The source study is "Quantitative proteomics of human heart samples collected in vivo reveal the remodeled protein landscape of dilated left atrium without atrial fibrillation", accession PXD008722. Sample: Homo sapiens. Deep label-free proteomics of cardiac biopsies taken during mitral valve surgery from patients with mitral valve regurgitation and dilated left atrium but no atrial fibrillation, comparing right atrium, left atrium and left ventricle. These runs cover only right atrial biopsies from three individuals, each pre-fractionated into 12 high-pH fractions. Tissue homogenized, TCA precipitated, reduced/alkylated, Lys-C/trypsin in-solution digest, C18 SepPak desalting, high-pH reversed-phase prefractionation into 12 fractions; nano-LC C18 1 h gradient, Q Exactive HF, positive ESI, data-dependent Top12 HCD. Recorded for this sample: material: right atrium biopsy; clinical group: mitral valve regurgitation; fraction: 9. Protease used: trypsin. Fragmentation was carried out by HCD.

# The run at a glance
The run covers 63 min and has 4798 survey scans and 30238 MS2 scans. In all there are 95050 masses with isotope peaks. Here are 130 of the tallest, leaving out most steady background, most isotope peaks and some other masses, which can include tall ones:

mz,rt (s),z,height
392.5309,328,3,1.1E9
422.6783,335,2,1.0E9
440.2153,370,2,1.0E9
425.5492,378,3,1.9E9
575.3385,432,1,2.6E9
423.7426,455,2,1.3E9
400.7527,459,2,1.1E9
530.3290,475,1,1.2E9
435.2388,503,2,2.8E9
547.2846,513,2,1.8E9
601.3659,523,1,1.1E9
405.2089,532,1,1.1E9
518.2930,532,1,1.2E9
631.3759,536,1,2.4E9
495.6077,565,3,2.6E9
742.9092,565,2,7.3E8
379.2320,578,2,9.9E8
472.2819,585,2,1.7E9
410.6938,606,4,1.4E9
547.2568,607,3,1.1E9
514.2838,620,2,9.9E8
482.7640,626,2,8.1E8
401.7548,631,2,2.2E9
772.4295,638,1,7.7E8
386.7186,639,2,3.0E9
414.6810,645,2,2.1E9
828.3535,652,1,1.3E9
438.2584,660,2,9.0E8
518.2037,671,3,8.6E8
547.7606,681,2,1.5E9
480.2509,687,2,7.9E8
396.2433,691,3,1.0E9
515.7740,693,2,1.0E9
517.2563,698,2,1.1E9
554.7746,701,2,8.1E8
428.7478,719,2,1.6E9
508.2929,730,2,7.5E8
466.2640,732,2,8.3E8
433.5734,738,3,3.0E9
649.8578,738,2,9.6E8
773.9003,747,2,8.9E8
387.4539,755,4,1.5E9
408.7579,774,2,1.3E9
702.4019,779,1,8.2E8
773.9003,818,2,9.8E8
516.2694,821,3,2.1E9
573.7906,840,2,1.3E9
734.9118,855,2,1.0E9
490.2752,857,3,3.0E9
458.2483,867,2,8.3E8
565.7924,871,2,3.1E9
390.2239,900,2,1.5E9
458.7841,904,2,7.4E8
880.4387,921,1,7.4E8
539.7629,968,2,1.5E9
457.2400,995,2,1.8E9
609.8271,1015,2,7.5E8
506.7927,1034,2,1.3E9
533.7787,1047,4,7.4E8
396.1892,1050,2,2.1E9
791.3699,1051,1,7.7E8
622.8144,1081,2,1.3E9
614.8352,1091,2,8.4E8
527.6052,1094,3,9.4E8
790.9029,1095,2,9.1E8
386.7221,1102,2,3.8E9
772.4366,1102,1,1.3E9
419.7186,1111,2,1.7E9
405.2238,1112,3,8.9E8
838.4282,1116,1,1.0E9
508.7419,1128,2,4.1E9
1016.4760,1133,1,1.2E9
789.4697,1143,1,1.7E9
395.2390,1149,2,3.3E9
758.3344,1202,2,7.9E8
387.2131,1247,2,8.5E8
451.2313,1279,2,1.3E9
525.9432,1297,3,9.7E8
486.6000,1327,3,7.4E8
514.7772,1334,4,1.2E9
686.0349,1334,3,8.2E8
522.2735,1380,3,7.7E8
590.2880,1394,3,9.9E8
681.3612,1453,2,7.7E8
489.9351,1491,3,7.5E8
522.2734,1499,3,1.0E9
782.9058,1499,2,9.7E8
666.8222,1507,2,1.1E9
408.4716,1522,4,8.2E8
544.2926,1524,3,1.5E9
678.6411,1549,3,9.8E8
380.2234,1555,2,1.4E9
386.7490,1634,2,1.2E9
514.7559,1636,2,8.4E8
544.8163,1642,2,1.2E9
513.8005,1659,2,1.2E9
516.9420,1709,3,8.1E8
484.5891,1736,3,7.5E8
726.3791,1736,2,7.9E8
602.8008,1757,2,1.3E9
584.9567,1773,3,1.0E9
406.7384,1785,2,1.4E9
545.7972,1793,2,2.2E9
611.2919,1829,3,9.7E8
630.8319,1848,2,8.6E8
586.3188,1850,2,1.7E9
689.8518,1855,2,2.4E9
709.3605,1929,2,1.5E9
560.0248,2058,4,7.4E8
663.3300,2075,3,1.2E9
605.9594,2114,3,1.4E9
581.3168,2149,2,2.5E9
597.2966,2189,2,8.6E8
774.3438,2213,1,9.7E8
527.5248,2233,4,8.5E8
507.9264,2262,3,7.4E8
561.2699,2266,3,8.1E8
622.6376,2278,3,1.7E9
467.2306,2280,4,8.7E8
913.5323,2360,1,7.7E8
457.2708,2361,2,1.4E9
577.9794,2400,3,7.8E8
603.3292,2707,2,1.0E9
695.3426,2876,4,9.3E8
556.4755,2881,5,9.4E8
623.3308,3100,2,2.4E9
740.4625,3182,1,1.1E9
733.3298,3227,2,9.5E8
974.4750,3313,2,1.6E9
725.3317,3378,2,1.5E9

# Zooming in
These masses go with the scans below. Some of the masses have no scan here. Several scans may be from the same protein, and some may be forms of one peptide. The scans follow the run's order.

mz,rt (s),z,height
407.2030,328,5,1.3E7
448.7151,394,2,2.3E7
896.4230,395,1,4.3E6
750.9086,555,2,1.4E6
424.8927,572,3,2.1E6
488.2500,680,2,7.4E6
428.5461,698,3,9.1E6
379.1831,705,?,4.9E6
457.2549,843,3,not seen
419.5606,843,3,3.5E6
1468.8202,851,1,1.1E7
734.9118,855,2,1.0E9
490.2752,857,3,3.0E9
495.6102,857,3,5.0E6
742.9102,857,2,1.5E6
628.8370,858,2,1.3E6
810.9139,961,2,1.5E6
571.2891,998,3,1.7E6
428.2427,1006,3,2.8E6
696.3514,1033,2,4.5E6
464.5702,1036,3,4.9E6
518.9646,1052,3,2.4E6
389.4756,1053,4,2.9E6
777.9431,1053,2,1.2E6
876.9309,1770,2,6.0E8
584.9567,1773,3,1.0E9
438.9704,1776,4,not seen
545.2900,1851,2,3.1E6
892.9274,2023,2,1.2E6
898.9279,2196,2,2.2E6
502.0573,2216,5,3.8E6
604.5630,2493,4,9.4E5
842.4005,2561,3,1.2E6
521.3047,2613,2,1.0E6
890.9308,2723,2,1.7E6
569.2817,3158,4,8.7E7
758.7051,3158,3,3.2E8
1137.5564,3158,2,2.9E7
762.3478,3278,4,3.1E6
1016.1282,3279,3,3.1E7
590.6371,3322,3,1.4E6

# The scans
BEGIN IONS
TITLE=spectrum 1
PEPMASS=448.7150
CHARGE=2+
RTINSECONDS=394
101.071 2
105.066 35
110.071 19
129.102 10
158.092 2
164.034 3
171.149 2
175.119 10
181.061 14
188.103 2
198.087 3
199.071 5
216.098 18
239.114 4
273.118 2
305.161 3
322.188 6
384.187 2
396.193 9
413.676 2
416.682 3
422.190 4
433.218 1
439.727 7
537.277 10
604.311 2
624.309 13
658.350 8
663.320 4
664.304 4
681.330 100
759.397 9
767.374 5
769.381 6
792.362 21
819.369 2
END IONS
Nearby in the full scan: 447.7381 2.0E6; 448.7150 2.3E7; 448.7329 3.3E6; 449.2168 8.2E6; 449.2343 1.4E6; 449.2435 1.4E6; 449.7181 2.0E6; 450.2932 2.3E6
ID: SQGSSQFR - 0.99
Fragment assignments:
681.33	y6
792.36	y7-NH3
216.10	b2
624.31	y5
175.12	y1
537.28	y4
396.19	y7-H2O²⁺
322.19	y2
199.07	b2-NH3
663.32	y6-H2O
664.30	y6-NH3
305.16	y2-NH3
198.09	b2-H2O
273.12	b3
158.09	y1-NH3
188.10	a2
101.07	Q immonium
433.22	y3-NH3

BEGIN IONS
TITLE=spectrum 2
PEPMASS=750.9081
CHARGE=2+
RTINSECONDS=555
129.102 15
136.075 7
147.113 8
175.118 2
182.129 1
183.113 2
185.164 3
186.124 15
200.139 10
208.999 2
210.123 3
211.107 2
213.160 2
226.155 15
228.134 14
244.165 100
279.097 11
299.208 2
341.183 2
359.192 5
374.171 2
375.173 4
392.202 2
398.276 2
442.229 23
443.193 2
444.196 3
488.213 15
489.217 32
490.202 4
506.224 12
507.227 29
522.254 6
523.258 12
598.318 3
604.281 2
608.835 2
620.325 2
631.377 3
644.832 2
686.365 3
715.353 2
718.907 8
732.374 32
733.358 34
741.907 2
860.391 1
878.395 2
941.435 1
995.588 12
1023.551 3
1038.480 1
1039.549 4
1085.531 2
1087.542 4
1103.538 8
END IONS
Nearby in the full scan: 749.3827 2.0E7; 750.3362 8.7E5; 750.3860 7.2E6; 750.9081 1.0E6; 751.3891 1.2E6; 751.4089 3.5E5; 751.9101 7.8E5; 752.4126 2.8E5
ID: VLGKPKPEEM[Dioxidation]NVK - 0.40
Fragment assignments:
129.10	y1-H2O
523.26	y4
506.22	y4-NH3
1103.54	y9
147.11	y1
185.16	a2
398.28	b4
741.91	precursor-H2O²⁺
213.16	b2
878.40	y7
1085.53	y9-H2O
644.83	y11²⁺
860.39	y7-H2O

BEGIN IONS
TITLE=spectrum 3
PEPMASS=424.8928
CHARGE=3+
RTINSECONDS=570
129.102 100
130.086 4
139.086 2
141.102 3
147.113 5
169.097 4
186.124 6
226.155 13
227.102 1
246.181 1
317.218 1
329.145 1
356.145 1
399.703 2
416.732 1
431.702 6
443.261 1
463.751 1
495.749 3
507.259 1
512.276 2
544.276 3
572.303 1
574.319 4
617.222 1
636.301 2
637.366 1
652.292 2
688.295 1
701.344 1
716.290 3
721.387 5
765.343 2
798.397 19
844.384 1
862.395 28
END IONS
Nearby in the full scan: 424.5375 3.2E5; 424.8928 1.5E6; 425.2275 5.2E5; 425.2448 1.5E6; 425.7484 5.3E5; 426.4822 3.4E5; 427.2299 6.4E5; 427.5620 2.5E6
ID: GKPKPEEM[Oxidation]NVK - 0.99
Fragment assignments:
129.10	y1-H2O
862.40	y7
798.40	y7-CH4SO
431.70	y7²⁺
186.12	b2
147.11	y1
130.09	y1-NH3
169.10	b2-NH3
544.28	y9²⁺
495.75	y8²⁺
716.29	int PEEM[Oxidation]NV
636.30	y5
399.70	y7-CH4SO²⁺
512.28	y9-CH4SO²⁺
765.34	y6
246.18	y2
572.30	y5-CH4SO
356.15	int PEE
617.22	int PEEM[Oxidation]N
507.26	y4
463.75	y8-CH4SO²⁺
844.38	y7-H2O
637.37	b6
443.26	y4-CH4SO
701.34	y6-CH4SO

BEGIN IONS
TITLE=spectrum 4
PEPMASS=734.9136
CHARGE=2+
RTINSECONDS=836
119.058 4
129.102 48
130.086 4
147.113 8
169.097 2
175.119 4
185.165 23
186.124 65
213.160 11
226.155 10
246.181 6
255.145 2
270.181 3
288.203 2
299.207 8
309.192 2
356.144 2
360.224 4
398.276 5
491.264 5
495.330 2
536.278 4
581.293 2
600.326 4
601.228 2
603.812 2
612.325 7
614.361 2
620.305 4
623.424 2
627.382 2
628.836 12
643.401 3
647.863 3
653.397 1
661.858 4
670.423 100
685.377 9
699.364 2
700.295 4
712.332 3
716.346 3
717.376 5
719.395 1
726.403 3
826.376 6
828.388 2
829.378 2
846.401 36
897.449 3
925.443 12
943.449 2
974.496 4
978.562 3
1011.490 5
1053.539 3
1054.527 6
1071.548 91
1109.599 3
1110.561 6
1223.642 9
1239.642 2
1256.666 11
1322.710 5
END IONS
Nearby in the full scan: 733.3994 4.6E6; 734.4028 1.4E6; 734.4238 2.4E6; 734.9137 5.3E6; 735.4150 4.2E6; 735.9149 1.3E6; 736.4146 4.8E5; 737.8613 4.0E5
ID: VLGKPKPEEMNVK - 0.99
Fragment assignments:
1071.55	y9
186.12	int GK
129.10	y1-H2O
846.40	y7
185.17	a2
628.84	y11²⁺
213.16	b2
1256.67	y11
226.16	int KP
685.38	y12²⁺
1223.64	b11
299.21	int LGK
147.11	y1
612.33	b11²⁺
246.18	y2
1054.53	y9-NH3
1322.71	b12
491.26	y4
398.28	b4
620.31	y5
974.50	y8
600.33	y10²⁺
700.30	int PEEMNV
536.28	y9²⁺
661.86	b12²⁺
130.09	y1-NH3
360.22	y3
270.18	b3
1109.60	b10
1053.54	y9-H2O
726.40	precursor-NH3²⁺
712.33	int PKPEEM
978.56	b9
601.23	int PEEMN
829.38	y7-NH3
828.39	y7-H2O
603.81	b11-NH3²⁺
356.14	int PEE
623.42	b6
1239.64	y11-NH3
581.29	int PKPEE
495.33	b5

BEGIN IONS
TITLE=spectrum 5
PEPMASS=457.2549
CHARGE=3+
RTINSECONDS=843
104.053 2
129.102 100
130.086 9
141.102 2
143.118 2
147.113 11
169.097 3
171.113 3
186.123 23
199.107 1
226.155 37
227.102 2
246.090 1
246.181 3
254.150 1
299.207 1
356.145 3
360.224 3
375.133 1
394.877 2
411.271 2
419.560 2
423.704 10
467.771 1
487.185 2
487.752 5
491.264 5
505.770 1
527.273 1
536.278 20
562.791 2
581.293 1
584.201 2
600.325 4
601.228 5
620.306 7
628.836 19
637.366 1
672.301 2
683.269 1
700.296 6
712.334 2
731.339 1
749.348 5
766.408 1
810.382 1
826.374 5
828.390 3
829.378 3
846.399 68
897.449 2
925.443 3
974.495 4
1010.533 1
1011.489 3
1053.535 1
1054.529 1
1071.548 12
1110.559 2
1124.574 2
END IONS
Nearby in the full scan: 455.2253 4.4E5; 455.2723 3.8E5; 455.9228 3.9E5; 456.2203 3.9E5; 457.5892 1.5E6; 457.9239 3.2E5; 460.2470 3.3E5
Against scan 4, this peptide measures about 99.07 Da lighter. The peaks in common include that scan's y4, y5, y7, y8, y9, y9²⁺, y10²⁺ and y11²⁺. Moved by the same mass, divided by the ion's charge: scan 4's b3 to 171.11 (b2 here), b4 to 299.21 (b3 here), b10 to 1010.53 (b9 here), b11 to 1124.57 (b10 here), b11²⁺ to 562.79 (b10²⁺ here).
ID: LGKPKPEEMNVK - 0.99
Fragment assignments:
129.10	y1-H2O
846.40	y7
226.16	int KP
186.12	int GK
536.28	y9²⁺
628.84	y11²⁺
1071.55	y9
147.11	y1
423.70	y7²⁺
130.09	y1-NH3
620.31	y5
700.30	int PEEMNV
487.75	y8²⁺
749.35	y6
601.23	int PEEMN
491.26	y4
600.33	y10²⁺
974.50	y8
356.15	int PEE
360.22	y3
246.18	y2
828.39	y7-H2O
829.38	y7-NH3
171.11	b2
227.10	int PE
143.12	a2
1124.57	b10
411.27	int GKPK
487.19	int PEEM
104.05	M immonium
419.56	y11³⁺
712.33	int PKPEEM
141.10	b3-H2O²⁺
562.79	b10²⁺
199.11	int PE-CO
505.77	b9²⁺
246.09	int MN
581.29	int PKPEE
1054.53	y9-NH3
1010.53	b9
299.21	b3
375.13	int EMN
1053.54	y9-H2O
731.34	y6-H2O
527.27	y9-H2O²⁺

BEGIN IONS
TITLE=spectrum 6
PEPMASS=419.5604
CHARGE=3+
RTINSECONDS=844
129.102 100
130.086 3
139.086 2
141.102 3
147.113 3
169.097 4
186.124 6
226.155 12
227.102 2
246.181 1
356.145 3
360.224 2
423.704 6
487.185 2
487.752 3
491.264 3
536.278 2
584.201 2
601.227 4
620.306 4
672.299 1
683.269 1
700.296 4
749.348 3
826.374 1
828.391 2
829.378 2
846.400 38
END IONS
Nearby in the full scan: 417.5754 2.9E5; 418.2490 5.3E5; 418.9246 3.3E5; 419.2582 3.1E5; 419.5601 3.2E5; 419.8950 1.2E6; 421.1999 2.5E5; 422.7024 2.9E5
Relative to scan 3, this peptide measures about 16.00 Da lighter. Shared peaks include that scan's b2, y1 and y2. Moved by the same mass, divided by the ion's charge: scan 3's y4 to 491.26, y5 to 620.31, y6 to 749.35, y7 to 846.40, y7²⁺ to 423.70.
ID: GKPKPEEMNVK - 0.99
Fragment assignments:
129.10	y1-H2O
846.40	y7
186.12	b2
423.70	y7²⁺
700.30	int PEEMNV
601.23	int PEEMN
169.10	b2-NH3
620.31	y5
147.11	y1
487.75	y8²⁺
130.09	y1-NH3
749.35	y6
356.15	int PEE
491.26	y4
536.28	y9²⁺
360.22	y3
828.39	y7-H2O
487.19	int PEEM
829.38	y7-NH3
246.18	y2

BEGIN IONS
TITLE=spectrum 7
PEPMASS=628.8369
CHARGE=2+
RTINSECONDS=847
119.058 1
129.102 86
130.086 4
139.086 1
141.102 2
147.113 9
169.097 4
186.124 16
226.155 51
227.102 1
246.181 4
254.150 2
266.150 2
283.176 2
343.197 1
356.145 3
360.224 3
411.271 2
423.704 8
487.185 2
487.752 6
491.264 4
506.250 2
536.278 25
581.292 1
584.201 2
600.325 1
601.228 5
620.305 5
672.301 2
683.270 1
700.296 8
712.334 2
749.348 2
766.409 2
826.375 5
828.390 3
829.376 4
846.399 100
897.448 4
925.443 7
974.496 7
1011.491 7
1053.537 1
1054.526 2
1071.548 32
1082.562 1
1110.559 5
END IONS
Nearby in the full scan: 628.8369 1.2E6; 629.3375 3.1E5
Same neutral mass as scan 6, in a different charge state and at about the same time. Recurring here: that scan's y3, y4, y5, y6, y7, y7²⁺, y8²⁺ and y9²⁺.
ID: GKPKPEEMNVK - 0.99
Fragment assignments:
846.40	y7
129.10	y1-H2O
226.16	int KP
1071.55	y9
536.28	y9²⁺
186.12	b2
147.11	y1
423.70	y7²⁺
700.30	int PEEMNV
1011.49	b9
974.50	y8
487.75	y8²⁺
620.31	y5
601.23	int PEEMN
1110.56	b10
130.09	y1-NH3
491.26	y4
169.10	b2-NH3
897.45	b8
246.18	y2
829.38	y7-NH3
356.15	int PEE
360.22	y3
828.39	y7-H2O
749.35	y6
506.25	b9²⁺
1054.53	y9-NH3
411.27	b4
712.33	int PKPEEM
266.15	b3-NH3
487.19	int PEEM
283.18	b3
766.41	b7
600.33	y10²⁺
581.29	int PKPEE
1053.54	y9-H2O
227.10	int PE
343.20	y3-NH3
1082.56	a10

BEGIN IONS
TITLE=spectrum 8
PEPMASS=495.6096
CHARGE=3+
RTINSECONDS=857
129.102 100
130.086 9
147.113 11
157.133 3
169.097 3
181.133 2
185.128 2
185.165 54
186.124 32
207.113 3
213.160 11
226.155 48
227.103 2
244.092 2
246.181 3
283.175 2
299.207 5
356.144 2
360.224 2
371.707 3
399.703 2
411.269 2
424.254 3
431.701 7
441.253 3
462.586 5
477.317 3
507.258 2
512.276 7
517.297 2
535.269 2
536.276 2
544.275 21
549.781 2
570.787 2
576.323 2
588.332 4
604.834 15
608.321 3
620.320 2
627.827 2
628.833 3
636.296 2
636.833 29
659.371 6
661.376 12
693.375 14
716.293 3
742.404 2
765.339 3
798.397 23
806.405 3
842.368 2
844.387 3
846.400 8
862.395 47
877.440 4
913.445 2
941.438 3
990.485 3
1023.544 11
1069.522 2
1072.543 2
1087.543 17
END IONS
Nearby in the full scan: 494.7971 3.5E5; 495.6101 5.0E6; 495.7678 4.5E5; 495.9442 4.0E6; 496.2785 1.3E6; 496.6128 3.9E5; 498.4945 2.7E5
Relative to scan 4, the neutral mass is about 15.99 Da heavier. Shared peaks include scan 4's b2, y1, y2 and y3. Shifted by that mass, divided by the ion's charge: scan 4's b11²⁺ to 620.32, y4 to 507.26, y5 to 636.30, y7 to 862.40, y8 to 990.49.
ID: VLGKPKPEEM[Oxidation]NVK - 0.99
Fragment assignments:
129.10	y1-H2O
185.17	a2
226.16	int KP
862.40	y7
186.12	int GK
636.83	y11²⁺
798.40	y7-CH4SO
544.28	y9²⁺
1087.54	y9
604.83	y11-CH4SO²⁺
693.38	y12²⁺
661.38	y12-CH4SO²⁺
147.11	y1
1023.54	y9-CH4SO
213.16	b2
130.09	y1-NH3
431.70	y7²⁺
512.28	y9-CH4SO²⁺
299.21	int LGK
462.59	y12³⁺
608.32	y10²⁺
246.18	y2
477.32	b5-H2O
844.39	y7-H2O
716.29	int PEEM[Oxidation]NV
990.49	y8
765.34	y6
411.27	int GKPK
620.32	b11²⁺
399.70	y7-CH4SO²⁺
227.10	int PE
360.22	y3
636.30	y5
507.26	y4
535.27	y9-H2O²⁺
283.18	int GKP
576.32	y10-CH4SO²⁺
356.14	int PEE
627.83	y11-H2O²⁺

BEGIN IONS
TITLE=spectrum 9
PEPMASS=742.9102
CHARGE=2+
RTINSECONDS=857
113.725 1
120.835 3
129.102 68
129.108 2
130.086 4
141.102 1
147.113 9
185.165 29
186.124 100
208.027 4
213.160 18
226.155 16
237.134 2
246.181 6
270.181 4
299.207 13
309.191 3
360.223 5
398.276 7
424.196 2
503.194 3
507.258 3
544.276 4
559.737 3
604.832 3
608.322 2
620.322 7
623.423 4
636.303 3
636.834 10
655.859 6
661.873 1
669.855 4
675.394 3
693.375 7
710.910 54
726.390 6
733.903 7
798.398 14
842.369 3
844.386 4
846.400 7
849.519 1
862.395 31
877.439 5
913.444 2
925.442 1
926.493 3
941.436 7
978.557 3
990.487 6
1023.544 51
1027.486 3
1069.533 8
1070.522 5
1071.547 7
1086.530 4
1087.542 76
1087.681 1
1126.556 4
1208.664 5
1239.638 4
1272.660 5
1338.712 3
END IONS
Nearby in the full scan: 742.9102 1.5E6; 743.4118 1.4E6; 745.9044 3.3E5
The same neutral mass as scan 8, in a different charge state and at about the same time. The peaks in common include scan 8's y5, y7, y8, y9, y9²⁺, y10²⁺, y11²⁺ and y12²⁺.
ID: VLGKPKPEEM[Oxidation]NVK - 0.99
Fragment assignments:
186.12	int GK
1087.54	y9
129.10	y1-H2O
710.91	precursor-CH4SO²⁺
1023.54	y9-CH4SO
862.40	y7
185.17	a2
213.16	b2
226.16	int KP
798.40	y7-CH4SO
299.21	int LGK
636.83	y11²⁺
147.11	y1
1069.53	y9-H2O
693.38	y12²⁺
620.32	b11²⁺
398.28	b4
733.90	precursor-H2O²⁺
990.49	y8
246.18	y2
1208.66	y11-CH4SO
1272.66	y11
360.22	y3
1070.52	y9-NH3
669.86	b12²⁺
270.18	b3
130.09	y1-NH3
1239.64	b11
623.42	b6
544.28	y9²⁺
844.39	y7-H2O
636.30	y5
604.83	y11-CH4SO²⁺
1338.71	b12
507.26	y4
978.56	b9
926.49	y8-CH4SO
608.32	y10²⁺
849.52	b8

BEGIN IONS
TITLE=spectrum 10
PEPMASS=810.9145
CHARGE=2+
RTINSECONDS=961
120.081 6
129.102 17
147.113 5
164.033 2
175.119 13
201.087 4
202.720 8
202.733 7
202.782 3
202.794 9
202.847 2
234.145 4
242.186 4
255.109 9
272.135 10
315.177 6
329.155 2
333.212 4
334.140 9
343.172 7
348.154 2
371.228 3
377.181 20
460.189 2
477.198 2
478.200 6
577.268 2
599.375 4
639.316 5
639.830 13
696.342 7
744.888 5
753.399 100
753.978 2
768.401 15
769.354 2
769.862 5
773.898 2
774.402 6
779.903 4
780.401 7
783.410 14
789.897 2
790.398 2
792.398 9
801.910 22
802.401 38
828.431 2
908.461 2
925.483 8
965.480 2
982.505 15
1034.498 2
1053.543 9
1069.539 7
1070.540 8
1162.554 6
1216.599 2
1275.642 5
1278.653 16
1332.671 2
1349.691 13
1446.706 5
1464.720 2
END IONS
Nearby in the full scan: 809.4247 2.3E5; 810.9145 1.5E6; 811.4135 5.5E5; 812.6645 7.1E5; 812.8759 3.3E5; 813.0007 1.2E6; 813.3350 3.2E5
ID: DRAPGAAGPPSGQIGNR - 0.99
Fragment assignments:
753.40	y16²⁺
802.40	precursor-NH3²⁺
801.91	precursor-H2O²⁺
1278.65	y14
982.51	y10
639.83	y14²⁺
1349.69	y15
175.12	y1
272.14	b2
255.11	b2-NH3
1053.54	y11
925.48	y9
343.17	b3
696.34	b8
315.18	a3
1162.55	b13
639.32	b7
744.89	y16-NH3²⁺
1446.71	b16
1275.64	b14
908.46	y9-NH3
1034.50	b12
828.43	y8
1332.67	b15
965.48	y10-NH3
329.16	y3-NH3

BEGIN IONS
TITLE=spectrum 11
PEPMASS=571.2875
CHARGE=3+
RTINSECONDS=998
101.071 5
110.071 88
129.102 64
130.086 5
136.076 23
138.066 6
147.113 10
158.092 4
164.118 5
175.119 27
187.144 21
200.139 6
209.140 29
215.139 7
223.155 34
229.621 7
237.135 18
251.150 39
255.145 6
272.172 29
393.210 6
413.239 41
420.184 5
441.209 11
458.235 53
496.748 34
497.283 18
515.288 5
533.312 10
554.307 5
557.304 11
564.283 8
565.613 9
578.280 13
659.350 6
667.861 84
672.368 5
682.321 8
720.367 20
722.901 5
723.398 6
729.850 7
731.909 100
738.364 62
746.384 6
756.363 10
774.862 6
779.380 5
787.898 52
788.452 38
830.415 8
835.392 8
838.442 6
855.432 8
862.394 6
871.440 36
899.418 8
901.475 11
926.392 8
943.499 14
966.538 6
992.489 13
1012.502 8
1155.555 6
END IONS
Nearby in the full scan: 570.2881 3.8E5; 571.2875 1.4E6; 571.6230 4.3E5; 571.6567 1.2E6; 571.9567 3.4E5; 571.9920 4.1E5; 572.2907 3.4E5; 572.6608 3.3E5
ID: HVLRENQDYVPGER - 0.99
Fragment assignments:
110.07	H immonium
738.36	y12²⁺
458.24	y4
787.90	y13²⁺
496.75	b8²⁺
209.14	a2
175.12	y1
136.08	Y immonium
720.37	y6
237.14	b2
578.28	b9²⁺
992.49	b8
557.30	y5
441.21	y4-NH3
565.61	precursor-NH3³⁺
835.39	y7
229.62	y4²⁺
729.85	y12-NH3²⁺
1155.56	b9
779.38	y13-NH3²⁺
101.07	Q immonium
158.09	y1-NH3

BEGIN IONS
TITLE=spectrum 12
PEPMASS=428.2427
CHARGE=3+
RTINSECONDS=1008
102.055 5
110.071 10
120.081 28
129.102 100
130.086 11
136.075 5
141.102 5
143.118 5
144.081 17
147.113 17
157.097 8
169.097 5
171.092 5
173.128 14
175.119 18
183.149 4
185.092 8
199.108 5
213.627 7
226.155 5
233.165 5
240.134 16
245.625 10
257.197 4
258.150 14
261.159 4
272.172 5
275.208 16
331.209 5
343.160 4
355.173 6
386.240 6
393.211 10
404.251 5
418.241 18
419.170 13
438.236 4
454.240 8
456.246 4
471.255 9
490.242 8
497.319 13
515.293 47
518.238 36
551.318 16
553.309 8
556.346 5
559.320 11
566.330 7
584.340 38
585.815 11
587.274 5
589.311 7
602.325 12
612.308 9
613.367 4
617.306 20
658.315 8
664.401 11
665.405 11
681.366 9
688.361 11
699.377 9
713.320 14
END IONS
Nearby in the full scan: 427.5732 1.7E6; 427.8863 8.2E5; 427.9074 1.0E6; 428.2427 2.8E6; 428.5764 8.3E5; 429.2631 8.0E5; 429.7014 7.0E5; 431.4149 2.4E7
ID: KPTGSLPSPSGVR - 0.99
Fragment assignments:
515.29	y5
584.34	b6
175.12	y1
418.24	y4
258.15	y5²⁺
602.33	y6
699.38	y7
681.37	y7-H2O
471.26	b5
566.33	b6-H2O
331.21	y3
226.16	b2
556.35	a6
343.16	int PTGS
456.25	int PTGSL

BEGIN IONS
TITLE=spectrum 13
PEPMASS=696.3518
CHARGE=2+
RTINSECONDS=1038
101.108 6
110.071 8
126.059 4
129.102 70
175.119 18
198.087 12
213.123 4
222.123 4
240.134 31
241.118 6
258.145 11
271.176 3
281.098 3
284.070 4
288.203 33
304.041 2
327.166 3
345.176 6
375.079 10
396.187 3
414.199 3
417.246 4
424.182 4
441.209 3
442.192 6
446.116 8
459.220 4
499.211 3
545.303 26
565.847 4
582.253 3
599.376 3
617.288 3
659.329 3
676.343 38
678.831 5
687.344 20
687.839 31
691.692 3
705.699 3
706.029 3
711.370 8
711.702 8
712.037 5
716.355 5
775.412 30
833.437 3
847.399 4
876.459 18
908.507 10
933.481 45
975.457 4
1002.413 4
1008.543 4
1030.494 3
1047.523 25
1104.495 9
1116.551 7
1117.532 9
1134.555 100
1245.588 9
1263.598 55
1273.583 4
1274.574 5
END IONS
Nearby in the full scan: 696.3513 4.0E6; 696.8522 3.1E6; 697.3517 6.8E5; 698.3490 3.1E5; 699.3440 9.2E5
ID: KESNGTVMGAELR - 0.99
Fragment assignments:
1134.56	y11
1263.60	y12
933.48	y9
676.34	y6
288.20	y2
687.84	precursor-NH3²⁺
240.13	b2-H2O
775.41	y7
545.30	y5
1047.52	y10
687.34	precursor-H2O²⁺
175.12	y1
876.46	y8
258.15	b2
1245.59	y12-H2O
1117.53	y11-NH3
1104.50	b11
1116.55	y11-H2O
442.19	b4-NH3
101.11	a1
241.12	b2-NH3
345.18	b3
716.36	b7
417.25	y3
847.40	b8
459.22	b4
975.46	b10
499.21	b5-NH3
441.21	b4-H2O
1030.49	y10-NH3
271.18	y2-NH3
617.29	b6
327.17	b3-H2O

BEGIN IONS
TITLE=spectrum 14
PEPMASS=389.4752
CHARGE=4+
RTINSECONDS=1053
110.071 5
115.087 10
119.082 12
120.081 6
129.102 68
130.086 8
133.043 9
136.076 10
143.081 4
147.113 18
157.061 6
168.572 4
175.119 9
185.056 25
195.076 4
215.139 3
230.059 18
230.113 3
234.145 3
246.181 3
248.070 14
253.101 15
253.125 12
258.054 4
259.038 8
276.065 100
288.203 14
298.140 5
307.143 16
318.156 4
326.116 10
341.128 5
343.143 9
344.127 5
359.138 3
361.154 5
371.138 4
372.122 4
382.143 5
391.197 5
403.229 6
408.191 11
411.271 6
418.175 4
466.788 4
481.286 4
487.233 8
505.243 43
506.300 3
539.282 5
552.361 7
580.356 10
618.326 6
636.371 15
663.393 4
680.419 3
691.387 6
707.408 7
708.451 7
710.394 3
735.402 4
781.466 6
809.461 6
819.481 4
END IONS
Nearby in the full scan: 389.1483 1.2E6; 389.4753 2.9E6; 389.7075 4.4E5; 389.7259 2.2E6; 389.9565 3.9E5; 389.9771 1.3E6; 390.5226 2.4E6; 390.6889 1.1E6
ID: TQARPVGVKIPTC[Carbamidomethyl]K - 0.99
Fragment assignments:
129.10	y1-H2O
505.24	y4
147.11	y1
307.14	y2
253.13	y4²⁺
408.19	y3
133.04	C(cam) immonium
487.23	y4-H2O
130.09	y1-NH3
618.33	y5
781.47	a8
809.46	b8
341.13	int PTC[Carbamidomethyl]-H2O
663.39	y12²⁺
359.14	int PTC[Carbamidomethyl]
710.39	b7
230.11	b2

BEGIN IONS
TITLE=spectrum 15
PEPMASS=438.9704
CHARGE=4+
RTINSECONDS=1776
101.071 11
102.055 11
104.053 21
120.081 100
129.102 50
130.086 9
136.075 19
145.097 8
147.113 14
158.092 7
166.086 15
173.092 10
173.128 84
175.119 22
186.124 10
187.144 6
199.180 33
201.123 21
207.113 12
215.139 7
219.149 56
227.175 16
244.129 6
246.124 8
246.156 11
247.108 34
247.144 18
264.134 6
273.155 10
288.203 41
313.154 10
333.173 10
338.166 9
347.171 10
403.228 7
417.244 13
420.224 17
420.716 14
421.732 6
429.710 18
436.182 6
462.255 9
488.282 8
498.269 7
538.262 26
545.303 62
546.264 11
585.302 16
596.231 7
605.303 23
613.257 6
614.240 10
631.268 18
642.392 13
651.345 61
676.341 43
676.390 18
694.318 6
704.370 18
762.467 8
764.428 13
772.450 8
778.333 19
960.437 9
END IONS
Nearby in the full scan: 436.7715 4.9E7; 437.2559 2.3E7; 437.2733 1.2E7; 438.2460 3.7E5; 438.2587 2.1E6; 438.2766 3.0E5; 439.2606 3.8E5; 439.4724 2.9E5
Against scan 13, the neutral mass is about 361.16 Da heavier. Recurring here: that scan's y1, y2, y3, y5 and y6.
ID: VFDKESNGTVMGAELR - 0.90
Fragment assignments:
120.08	F immonium
545.30	y5
219.15	a2
676.34	y6
288.20	y2
175.12	y1
104.05	M immonium
247.14	b2
417.24	y3
102.06	E immonium
273.16	y5²⁺
960.44	b9-H2O
488.28	y4
158.09	y1-NH3

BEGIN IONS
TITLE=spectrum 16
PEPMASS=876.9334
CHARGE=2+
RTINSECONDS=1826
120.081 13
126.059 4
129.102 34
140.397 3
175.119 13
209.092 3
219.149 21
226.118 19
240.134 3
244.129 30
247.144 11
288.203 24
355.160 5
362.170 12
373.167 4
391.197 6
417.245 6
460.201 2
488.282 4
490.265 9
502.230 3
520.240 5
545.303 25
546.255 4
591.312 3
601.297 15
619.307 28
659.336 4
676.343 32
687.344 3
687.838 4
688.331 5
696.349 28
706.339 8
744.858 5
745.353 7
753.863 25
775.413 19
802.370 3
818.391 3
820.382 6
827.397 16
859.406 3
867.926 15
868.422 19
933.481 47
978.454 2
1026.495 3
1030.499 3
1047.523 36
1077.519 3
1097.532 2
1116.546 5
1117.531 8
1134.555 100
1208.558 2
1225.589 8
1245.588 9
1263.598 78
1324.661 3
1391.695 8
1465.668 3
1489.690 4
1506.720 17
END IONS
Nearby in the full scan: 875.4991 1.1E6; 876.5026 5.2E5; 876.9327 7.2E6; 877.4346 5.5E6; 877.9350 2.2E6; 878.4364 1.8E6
The same neutral mass as scan 15, in a different charge state. Recurring here: that scan's b2, y1, y2, y3, y4, y5 and y6.
ID: VFDKESNGTVMGAELR - 0.99
Fragment assignments:
1134.56	y11
1263.60	y12
933.48	y9
1047.52	y10
676.34	y6
244.13	int DK
619.31	b5
696.35	y13²⁺
753.86	y14²⁺
545.30	y5
288.20	y2
219.15	a2
868.42	precursor-NH3²⁺
775.41	y7
1506.72	y14
827.40	y15²⁺
867.93	precursor-H2O²⁺
601.30	b5-H2O
120.08	F immonium
175.12	y1
362.17	b3
247.14	b2
1245.59	y12-H2O
490.27	b4
706.34	b6
1391.70	y13
1117.53	y11-NH3
745.35	y14-NH3²⁺
417.25	y3
391.20	int FDK
820.38	b7
520.24	int FDKE
744.86	y14-H2O²⁺
1116.55	y11-H2O
688.33	b6-H2O
1489.69	y14-NH3
687.84	y13-NH3²⁺
488.28	y4
1030.50	y10-NH3
818.39	y15-H2O²⁺
687.34	y13-H2O²⁺
591.31	a5
1077.52	b10
1465.67	b14
802.37	b7-H2O
460.20	int DKES
978.45	b9
1208.56	b11

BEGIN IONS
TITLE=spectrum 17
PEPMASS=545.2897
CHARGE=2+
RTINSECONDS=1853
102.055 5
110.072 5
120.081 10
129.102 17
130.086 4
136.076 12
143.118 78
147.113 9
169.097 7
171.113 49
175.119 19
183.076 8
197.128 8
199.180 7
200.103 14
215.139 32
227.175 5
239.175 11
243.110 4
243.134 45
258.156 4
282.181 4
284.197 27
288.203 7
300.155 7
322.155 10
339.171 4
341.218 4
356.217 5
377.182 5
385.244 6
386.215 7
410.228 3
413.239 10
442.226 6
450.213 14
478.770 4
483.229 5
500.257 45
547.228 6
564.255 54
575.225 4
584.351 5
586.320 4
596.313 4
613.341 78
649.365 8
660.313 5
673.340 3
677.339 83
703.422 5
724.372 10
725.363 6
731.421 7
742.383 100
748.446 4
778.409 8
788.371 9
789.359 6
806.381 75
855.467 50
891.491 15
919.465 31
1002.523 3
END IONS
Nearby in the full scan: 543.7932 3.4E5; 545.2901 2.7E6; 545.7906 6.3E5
ID: GLLELNQM[Oxidation]R - 0.99
Fragment assignments:
742.38	y6-CH4SO
677.34	y5
143.12	a2
613.34	y5-CH4SO
806.38	y6
564.26	y4
855.47	y7-CH4SO
171.11	b2
500.26	y4-CH4SO
243.13	int LE
215.14	int LE-CO
919.47	y7
284.20	b3
175.12	y1
450.21	y3
322.16	y2
413.24	b4
788.37	y6-H2O
386.22	y3-CH4SO
199.18	int LL-CO
385.24	a4
547.23	y4-NH3
789.36	y6-NH3
102.06	E immonium
356.22	int LLE
660.31	y5-NH3
227.18	int LL
339.17	y5²⁺
258.16	y2-CH4SO
243.11	int NQ
Probably co-isolated: AQLEFNQIK [z=2] - y1 147.11, b2 200.10, b4 442.23, y5 649.37, y6 778.41, y7 891.49

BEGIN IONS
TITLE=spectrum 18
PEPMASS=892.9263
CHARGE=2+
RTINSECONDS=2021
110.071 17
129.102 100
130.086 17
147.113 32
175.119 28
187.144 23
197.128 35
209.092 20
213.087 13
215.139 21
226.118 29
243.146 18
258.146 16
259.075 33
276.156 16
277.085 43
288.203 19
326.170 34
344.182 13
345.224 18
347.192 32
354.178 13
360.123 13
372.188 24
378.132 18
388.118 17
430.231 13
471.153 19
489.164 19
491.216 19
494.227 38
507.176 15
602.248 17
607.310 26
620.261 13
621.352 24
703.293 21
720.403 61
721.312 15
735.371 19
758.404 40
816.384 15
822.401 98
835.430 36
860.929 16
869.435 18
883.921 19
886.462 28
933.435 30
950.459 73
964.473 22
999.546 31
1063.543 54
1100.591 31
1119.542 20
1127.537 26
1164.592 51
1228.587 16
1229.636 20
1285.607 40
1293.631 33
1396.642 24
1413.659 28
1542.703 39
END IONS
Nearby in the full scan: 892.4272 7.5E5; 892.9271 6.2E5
ID: NKEQGTYEDFVEGLR - 0.99
Fragment assignments:
720.40	y6
1285.61	y11
1542.70	y13
835.43	y7
226.12	b2-NH3
1413.66	y12
175.12	y1
1127.54	y9
1396.64	y12-NH3
372.19	b3
964.47	y8
491.22	int EDFV
883.92	precursor-H2O²⁺
288.20	y2
243.15	b2
345.22	y3
1228.59	y10
354.18	b3-H2O

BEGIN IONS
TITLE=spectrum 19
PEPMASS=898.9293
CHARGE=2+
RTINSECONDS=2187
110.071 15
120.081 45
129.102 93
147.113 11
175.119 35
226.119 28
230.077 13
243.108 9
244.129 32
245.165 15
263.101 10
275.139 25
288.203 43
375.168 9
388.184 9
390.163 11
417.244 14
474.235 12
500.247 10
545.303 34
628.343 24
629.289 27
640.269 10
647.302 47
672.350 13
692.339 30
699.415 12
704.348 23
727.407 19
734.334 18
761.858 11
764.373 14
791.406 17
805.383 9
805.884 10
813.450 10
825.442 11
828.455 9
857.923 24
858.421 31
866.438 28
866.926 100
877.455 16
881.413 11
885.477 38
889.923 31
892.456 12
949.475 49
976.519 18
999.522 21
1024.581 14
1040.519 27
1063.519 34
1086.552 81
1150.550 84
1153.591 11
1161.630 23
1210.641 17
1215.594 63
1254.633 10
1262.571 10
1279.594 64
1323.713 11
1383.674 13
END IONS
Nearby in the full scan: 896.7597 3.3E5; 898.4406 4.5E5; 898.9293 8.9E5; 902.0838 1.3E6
Compared with scan 15, this peptide measures about 43.99 Da heavier. Recurring here: that scan's y1, y2, y3 and y5.
ID: [Formyl]-VFDKESNGTVM[Oxidation]GAELR - 0.90
Fragment assignments:
866.93	precursor-CH4SO²⁺
1150.55	y11
1086.55	y11-CH4SO
1279.59	y12
1215.59	y12-CH4SO
949.48	y9
647.30	b5
120.08	F immonium
288.20	y2
885.48	y9-CH4SO
175.12	y1
545.30	y5
1063.52	y10
244.13	int DK
889.92	precursor-H2O²⁺
692.34	y6
629.29	b5-H2O
275.14	b2
628.34	y6-CH4SO
704.35	y13²⁺
999.52	y10-CH4SO
727.41	y7-CH4SO
734.33	b6
791.41	y7
417.24	y3
672.35	y13-CH4SO²⁺
892.46	y8
761.86	y14²⁺
390.16	b3
500.25	b4-H2O
263.10	int FD
1262.57	y12-NH3
828.46	y8-CH4SO
375.17	int VM[Oxidation]GA

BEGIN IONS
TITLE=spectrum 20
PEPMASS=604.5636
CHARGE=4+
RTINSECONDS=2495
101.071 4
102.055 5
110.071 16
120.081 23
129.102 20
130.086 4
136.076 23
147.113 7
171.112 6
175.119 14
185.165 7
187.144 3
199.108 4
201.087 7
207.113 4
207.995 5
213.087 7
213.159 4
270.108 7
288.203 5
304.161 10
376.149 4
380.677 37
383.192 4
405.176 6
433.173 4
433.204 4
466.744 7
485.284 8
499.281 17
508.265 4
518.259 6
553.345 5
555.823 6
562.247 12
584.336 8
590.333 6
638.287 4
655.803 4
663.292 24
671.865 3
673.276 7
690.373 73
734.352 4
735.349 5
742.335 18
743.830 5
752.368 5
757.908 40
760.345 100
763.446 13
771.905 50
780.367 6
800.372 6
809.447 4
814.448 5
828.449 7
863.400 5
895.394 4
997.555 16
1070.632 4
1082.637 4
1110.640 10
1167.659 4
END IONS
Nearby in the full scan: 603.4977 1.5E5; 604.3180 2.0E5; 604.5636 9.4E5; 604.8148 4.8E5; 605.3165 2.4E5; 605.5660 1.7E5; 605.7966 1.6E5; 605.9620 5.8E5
ID: AEVPRPIPHIGPDYIPTEEER - 0.99
Fragment assignments:
760.35	y6
690.37	b13²⁺
771.91	b14²⁺
380.68	y6²⁺
663.29	y5
136.08	Y immonium
742.34	y6-H2O
499.28	b9²⁺
997.56	b9
110.07	H immonium
175.12	y1
763.45	b7
562.25	y4
304.16	y2
1110.64	b10
584.34	b11²⁺
828.45	b15²⁺
270.11	int GPD
213.09	int PD
201.09	b2
171.11	int IG
555.82	b10²⁺
102.06	E immonium
1167.66	b11
433.20	y3
199.11	int PT
433.17	int GPDY
376.15	int PDY
383.19	int IGPD

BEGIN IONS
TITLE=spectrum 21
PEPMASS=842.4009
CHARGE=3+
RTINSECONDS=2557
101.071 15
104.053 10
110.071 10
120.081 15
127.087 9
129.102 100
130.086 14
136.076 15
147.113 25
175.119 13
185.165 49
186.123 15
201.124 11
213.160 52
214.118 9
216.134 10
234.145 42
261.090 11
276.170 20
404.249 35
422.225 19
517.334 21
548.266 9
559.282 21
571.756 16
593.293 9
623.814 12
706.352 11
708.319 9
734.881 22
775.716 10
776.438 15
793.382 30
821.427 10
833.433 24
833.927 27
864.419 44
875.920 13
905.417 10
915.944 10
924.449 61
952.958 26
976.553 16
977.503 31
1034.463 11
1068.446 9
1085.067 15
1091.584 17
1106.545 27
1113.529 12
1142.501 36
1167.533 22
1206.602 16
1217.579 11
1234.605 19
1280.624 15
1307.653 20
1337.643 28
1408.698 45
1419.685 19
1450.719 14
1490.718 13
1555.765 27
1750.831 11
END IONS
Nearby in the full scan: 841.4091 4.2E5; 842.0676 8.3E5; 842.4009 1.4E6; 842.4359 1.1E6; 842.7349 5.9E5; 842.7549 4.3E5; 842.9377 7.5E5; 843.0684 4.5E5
ID: VLMEM[Oxidation]GPPYAGQQELASFHSTSK via the M+1 peak - 0.70; else VLM[Oxidation]EMGPPYAGQQELASFHSTSK via the M+1 peak - 0.30
The peaks do not settle the modification site.
Fragment assignments under the best match:
129.10	y1-H2O
924.45	y17²⁺
213.16	b2
185.17	a2
864.42	y8
234.15	y2
977.50	y9
793.38	y7
1106.55	y10
952.96	y18²⁺
147.11	y1
559.28	y5
422.23	y4
1419.69	y13
1234.61	y11
136.08	Y immonium
101.07	Q immonium
120.08	F immonium
130.09	y1-NH3
875.92	y16²⁺
1490.72	y14
706.35	y6
1750.83	y16
1034.46	b9
1217.58	y11-NH3
261.09	int ME
104.05	M immonium
110.07	H immonium
216.13	y2-H2O

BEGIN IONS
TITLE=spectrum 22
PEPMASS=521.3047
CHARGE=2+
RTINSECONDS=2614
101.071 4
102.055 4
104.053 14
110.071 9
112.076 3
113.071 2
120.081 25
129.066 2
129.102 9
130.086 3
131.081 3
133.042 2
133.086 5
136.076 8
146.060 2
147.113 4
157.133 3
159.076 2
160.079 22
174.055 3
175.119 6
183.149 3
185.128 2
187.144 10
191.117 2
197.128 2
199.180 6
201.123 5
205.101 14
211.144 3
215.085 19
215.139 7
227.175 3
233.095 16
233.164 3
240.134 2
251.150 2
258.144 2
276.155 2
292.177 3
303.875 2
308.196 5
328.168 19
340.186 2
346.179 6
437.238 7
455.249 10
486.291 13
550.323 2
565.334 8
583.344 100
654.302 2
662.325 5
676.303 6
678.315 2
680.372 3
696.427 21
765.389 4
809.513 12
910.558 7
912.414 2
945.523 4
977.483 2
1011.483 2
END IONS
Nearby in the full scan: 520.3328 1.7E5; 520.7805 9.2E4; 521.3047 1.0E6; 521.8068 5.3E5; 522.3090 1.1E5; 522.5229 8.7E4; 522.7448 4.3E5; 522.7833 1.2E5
ID: MTILPPLEK - 0.99
Fragment assignments:
583.34	y5
696.43	y6
328.17	b3-H2O
215.09	b2-H2O
233.10	b2
205.10	a2
104.05	M immonium
486.29	y4
809.51	y7
187.14	int TI-CO
129.10	y1-H2O
565.33	y5-H2O
437.24	int PPLE
910.56	y8
215.14	int TI
199.18	int IL-CO
346.18	b3
308.20	int LPP
147.11	y1
102.06	E immonium
211.14	int LP
130.09	y1-NH3
292.18	y5²⁺
183.15	int LP-CO
227.18	int IL
276.16	y2
340.19	int PLE
197.13	int TI-H2O
258.14	y2-H2O

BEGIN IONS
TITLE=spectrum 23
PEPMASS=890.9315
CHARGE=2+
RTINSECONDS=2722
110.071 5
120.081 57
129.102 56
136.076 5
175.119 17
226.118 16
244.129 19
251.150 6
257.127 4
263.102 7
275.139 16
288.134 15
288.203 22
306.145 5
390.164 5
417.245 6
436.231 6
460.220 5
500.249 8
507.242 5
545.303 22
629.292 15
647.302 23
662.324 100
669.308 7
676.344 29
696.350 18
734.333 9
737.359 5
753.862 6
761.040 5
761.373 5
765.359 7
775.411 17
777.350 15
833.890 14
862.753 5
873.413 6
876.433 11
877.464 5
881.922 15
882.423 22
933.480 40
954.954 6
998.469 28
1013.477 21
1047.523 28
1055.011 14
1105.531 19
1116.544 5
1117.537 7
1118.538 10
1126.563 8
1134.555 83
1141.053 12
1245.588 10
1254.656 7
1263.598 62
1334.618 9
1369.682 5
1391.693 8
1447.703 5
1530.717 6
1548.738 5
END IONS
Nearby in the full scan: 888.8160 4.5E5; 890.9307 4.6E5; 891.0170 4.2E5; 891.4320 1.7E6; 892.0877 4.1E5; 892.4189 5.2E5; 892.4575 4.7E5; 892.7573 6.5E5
Relative to scan 19, this peptide measures about 16.00 Da lighter. The peaks in common include that scan's b2, b3, b5, b6, y1, y2, y3 and y5. Shifted by that mass: that scan's y6 to 676.34, y7 to 775.41, y9 to 933.48, y10 to 1047.52, y11 to 1134.56.
ID: [Formyl]-VFDKESNGTVMGAELR - 0.80
Fragment assignments:
1134.56	y11
1263.60	y12
120.08	F immonium
933.48	y9
676.34	y6
1047.52	y10
647.30	b5
288.20	y2
882.42	precursor-NH3²⁺
545.30	y5
244.13	int DK
696.35	y13²⁺
175.12	y1
775.41	y7
275.14	b2
629.29	b5-H2O
881.92	precursor-H2O²⁺
1245.59	y12-H2O
734.33	b6
1391.69	y13
500.25	b4-H2O
263.10	int FD
1117.54	y11-NH3
417.25	y3
753.86	y14²⁺
390.16	b3
1116.54	y11-H2O
257.13	b2-H2O

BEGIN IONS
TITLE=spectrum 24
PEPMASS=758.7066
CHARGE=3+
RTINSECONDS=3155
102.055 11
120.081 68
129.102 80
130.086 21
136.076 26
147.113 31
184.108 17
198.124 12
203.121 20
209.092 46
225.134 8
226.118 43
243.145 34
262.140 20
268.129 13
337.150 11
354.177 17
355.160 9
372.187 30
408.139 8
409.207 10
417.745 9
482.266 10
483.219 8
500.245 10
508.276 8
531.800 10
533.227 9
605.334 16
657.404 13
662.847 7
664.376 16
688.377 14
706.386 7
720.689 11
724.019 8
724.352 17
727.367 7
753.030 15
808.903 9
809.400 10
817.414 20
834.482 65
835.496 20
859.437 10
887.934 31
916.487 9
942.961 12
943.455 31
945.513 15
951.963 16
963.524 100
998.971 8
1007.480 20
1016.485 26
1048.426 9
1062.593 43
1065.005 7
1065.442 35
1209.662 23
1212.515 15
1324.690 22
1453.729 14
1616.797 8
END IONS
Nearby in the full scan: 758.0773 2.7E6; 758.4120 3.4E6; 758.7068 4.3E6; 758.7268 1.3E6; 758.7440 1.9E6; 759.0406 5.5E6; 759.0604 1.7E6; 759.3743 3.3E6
Against scan 18, this peptide measures about 489.26 Da heavier. Shared peaks include scan 18's b2 and b3. Shifted by that mass: scan 18's y1 to 664.38 (y5 here), y3 to 834.48 (y7 here), y6 to 1209.66 (y10 here), y7 to 1324.69 (y11 here), y8 to 1453.73 (y12 here).
ID: NKEQGTYEDFVEGLRVFDK - 0.99
Fragment assignments:
963.52	y8
129.10	y1-H2O
120.08	F immonium
834.48	y7
226.12	b2-NH3
1062.59	y9
1065.44	b9
243.15	b2
943.46	y16-NH3²⁺
147.11	y1
887.93	y15²⁺
372.19	b3
136.08	Y immonium
1016.49	y17²⁺
1209.66	y10
1324.69	y11
130.09	y1-NH3
262.14	y2
1007.48	y17-H2O²⁺
354.18	b3-H2O
605.33	y10²⁺
664.38	y5
951.96	y16²⁺
753.03	precursor-NH3³⁺
945.51	y8-H2O
1212.52	b10
1453.73	y12
942.96	y16-H2O²⁺
720.69	y18³⁺
102.06	E immonium
531.80	y9²⁺
809.40	y13²⁺ iso1
409.21	y3
500.25	b4
482.27	y8²⁺
1048.43	b9-NH3
808.90	y13²⁺
533.23	b9²⁺
417.75	y7²⁺
355.16	b3-NH3
483.22	b4-NH3
225.13	b2-H2O
408.14	int YED
1616.80	y13
508.28	y4
662.85	y11²⁺
727.37	y12²⁺

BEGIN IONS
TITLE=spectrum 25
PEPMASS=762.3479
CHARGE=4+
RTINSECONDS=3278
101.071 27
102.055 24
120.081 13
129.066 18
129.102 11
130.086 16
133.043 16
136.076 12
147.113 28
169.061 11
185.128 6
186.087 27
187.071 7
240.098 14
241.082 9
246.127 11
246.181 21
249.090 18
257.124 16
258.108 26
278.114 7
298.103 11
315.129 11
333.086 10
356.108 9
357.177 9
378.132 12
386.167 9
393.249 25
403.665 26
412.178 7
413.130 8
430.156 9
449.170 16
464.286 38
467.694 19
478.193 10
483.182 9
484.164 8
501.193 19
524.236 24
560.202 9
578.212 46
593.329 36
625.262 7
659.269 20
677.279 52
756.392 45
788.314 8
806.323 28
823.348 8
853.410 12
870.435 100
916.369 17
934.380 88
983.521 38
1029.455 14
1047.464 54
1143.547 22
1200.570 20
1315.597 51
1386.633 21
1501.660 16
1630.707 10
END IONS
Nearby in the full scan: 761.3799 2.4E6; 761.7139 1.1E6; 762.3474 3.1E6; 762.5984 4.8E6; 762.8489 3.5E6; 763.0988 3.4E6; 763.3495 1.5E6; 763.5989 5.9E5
ID: M[Oxidation]TEAEVEQLLAGQEDAN[Deamidated]GC[Carbamidomethyl]INYEAFVK - 0.99
Fragment assignments:
870.44	y7
934.38	b8
1047.46	b9
677.28	b6
1315.60	y11
578.21	b5
756.39	y6
464.29	y4
983.52	y8
593.33	y5
806.32	b7
147.11	y1
101.07	Q immonium
186.09	int GQ
258.11	int EQ
393.25	y3
102.06	E immonium
1143.55	y9
246.18	y2
1386.63	y12
1200.57	y10
659.27	b6-H2O
249.09	b2
129.07	int AG
916.37	b8-H2O
130.09	y1-NH3
1501.66	y13
133.04	C(cam) immonium
449.17	b4
257.12	int AGQ
1029.46	b9-H2O
240.10	int EQ-H2O
120.08	F immonium
378.13	b3
136.08	Y immonium
853.41	y7-NH3
129.10	y1-H2O
315.13	int GQE
478.19	int NYEA
1630.71	y14
333.09	int N[Deamidated]GC[Carbamidomethyl]
386.17	int AGQE
560.20	b5-H2O
430.16	int GQED
357.18	int VEQ
788.31	b7-H2O
278.11	int NY
187.07	int DA
185.13	int LA

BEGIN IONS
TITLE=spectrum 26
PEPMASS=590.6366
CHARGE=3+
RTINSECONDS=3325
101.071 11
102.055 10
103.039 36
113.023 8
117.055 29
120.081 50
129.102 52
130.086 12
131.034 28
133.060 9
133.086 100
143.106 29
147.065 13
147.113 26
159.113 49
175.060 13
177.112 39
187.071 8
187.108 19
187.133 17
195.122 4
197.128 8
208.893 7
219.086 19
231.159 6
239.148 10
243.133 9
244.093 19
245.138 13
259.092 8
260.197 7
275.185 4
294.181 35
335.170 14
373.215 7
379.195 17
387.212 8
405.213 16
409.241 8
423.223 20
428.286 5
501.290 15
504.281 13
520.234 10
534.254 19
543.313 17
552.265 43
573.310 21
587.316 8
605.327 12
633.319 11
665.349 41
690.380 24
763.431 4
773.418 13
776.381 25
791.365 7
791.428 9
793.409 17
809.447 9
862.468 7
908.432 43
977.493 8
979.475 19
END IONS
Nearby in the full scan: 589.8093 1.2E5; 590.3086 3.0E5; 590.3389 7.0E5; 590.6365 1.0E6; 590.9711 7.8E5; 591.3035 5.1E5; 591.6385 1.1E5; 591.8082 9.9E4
ID: SVKIDFTADQIEEFK - 0.99
Fragment assignments:
129.10	y1-H2O
120.08	F immonium
159.11	a2
552.27	y4
908.43	y7
665.35	y5
294.18	y2
147.11	y1
776.38	y6-NH3
690.38	b6
423.22	y3
187.11	b2
979.48	y8
244.09	int DQ
534.25	y4-H2O
793.41	y6
543.31	b5
405.21	y3-H2O
773.42	b7-H2O
504.28	int KIDF
130.09	y1-NH3
101.07	Q immonium
102.06	E immonium
243.13	int IE
791.43	b7
259.09	int EE
387.21	b7-H2O²⁺
187.07	int AD
977.49	b9
862.47	b8
428.29	b4
763.43	a7

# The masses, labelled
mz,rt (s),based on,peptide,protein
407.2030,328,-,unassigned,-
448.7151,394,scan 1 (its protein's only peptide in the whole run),SQGSSQFR,PPP2R5A (rests on one peptide)
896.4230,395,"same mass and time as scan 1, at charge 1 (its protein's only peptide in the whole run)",SQGSSQFR,PPP2R5A (rests on one peptide)
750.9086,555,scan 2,VLGKPKPEEM[Dioxidation]NVK (only a guess),"MYL4, if the peptide is right"
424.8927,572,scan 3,GKPKPEEM[Oxidation]NVK,MYL4
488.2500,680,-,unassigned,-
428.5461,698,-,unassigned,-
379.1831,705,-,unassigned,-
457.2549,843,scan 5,LGKPKPEEMNVK,MYL4
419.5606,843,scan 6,GKPKPEEMNVK,MYL4
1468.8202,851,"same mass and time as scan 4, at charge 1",VLGKPKPEEMNVK,MYL4
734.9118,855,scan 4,VLGKPKPEEMNVK,MYL4
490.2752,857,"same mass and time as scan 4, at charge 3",VLGKPKPEEMNVK,MYL4
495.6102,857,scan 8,VLGKPKPEEM[Oxidation]NVK,MYL4
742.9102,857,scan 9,VLGKPKPEEM[Oxidation]NVK,MYL4
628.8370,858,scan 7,GKPKPEEMNVK,MYL4
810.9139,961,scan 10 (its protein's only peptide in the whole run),DRAPGAAGPPSGQIGNR,FAM219B (rests on one peptide)
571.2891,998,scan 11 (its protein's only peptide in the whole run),HVLRENQDYVPGER,PLXNB1 (rests on one peptide)
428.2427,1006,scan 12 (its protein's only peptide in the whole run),KPTGSLPSPSGVR,EML1 (rests on one peptide)
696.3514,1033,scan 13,KESNGTVMGAELR,MYL4
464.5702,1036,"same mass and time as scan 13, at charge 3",KESNGTVMGAELR,MYL4
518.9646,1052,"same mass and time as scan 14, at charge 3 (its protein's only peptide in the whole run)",TQARPVGVKIPTC[Carbamidomethyl]K,AHSA1 (rests on one peptide)
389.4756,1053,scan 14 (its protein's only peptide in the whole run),TQARPVGVKIPTC[Carbamidomethyl]K,AHSA1 (rests on one peptide)
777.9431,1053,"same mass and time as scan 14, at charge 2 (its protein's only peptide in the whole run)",TQARPVGVKIPTC[Carbamidomethyl]K,AHSA1 (rests on one peptide)
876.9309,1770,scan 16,VFDKESNGTVMGAELR,MYL4
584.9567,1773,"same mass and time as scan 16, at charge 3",VFDKESNGTVMGAELR,MYL4
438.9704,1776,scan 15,VFDKESNGTVMGAELR,MYL4
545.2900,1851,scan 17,GLLELNQM[Oxidation]R,L3HYPDH
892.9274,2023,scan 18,NKEQGTYEDFVEGLR,MYL4
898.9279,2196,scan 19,[Formyl]-VFDKESNGTVM[Oxidation]GAELR,MYL4
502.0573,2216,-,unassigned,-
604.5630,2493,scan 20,AEVPRPIPHIGPDYIPTEEER,OCIAD1
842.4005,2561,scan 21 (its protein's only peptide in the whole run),VLMEM[Oxidation]GPPYAGQQELASFHSTSK via the M+1 peak (site uncertain),GPT (rests on one peptide)
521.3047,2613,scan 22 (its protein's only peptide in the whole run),MTILPPLEK,GPT (rests on one peptide)
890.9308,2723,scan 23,[Formyl]-VFDKESNGTVMGAELR (uncertain),"MYL4, if the peptide is right"
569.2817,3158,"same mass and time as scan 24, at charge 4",NKEQGTYEDFVEGLRVFDK,MYL4
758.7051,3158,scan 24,NKEQGTYEDFVEGLRVFDK,MYL4
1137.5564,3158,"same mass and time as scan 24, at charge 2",NKEQGTYEDFVEGLRVFDK,MYL4
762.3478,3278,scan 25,M[Oxidation]TEAEVEQLLAGQEDAN[Deamidated]GC[Carbamidomethyl]INYEAFVK,MYL4
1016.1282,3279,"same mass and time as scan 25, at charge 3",M[Oxidation]TEAEVEQLLAGQEDAN[Deamidated]GC[Carbamidomethyl]INYEAFVK,MYL4
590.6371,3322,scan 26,SVKIDFTADQIEEFK,MYL4

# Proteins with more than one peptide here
- Scans 3, 4, 5, 6, 7, 8, 9, 13, 15, 16, 18, 19, 24, 25 and 26: 9 peptides of Myosin light chain 4 (MYL4, P12829). These scans cover residues 43-57, 97-109, 126-156 and 166-192 of its 197 residues. Scans 2 and 23 may belong here too.
- Scans 21 and 22: 2 peptides of Alanine aminotransferase 1 (GPT, P24298). These scans cover residues 292-314 and 468-476 of its 496 residues.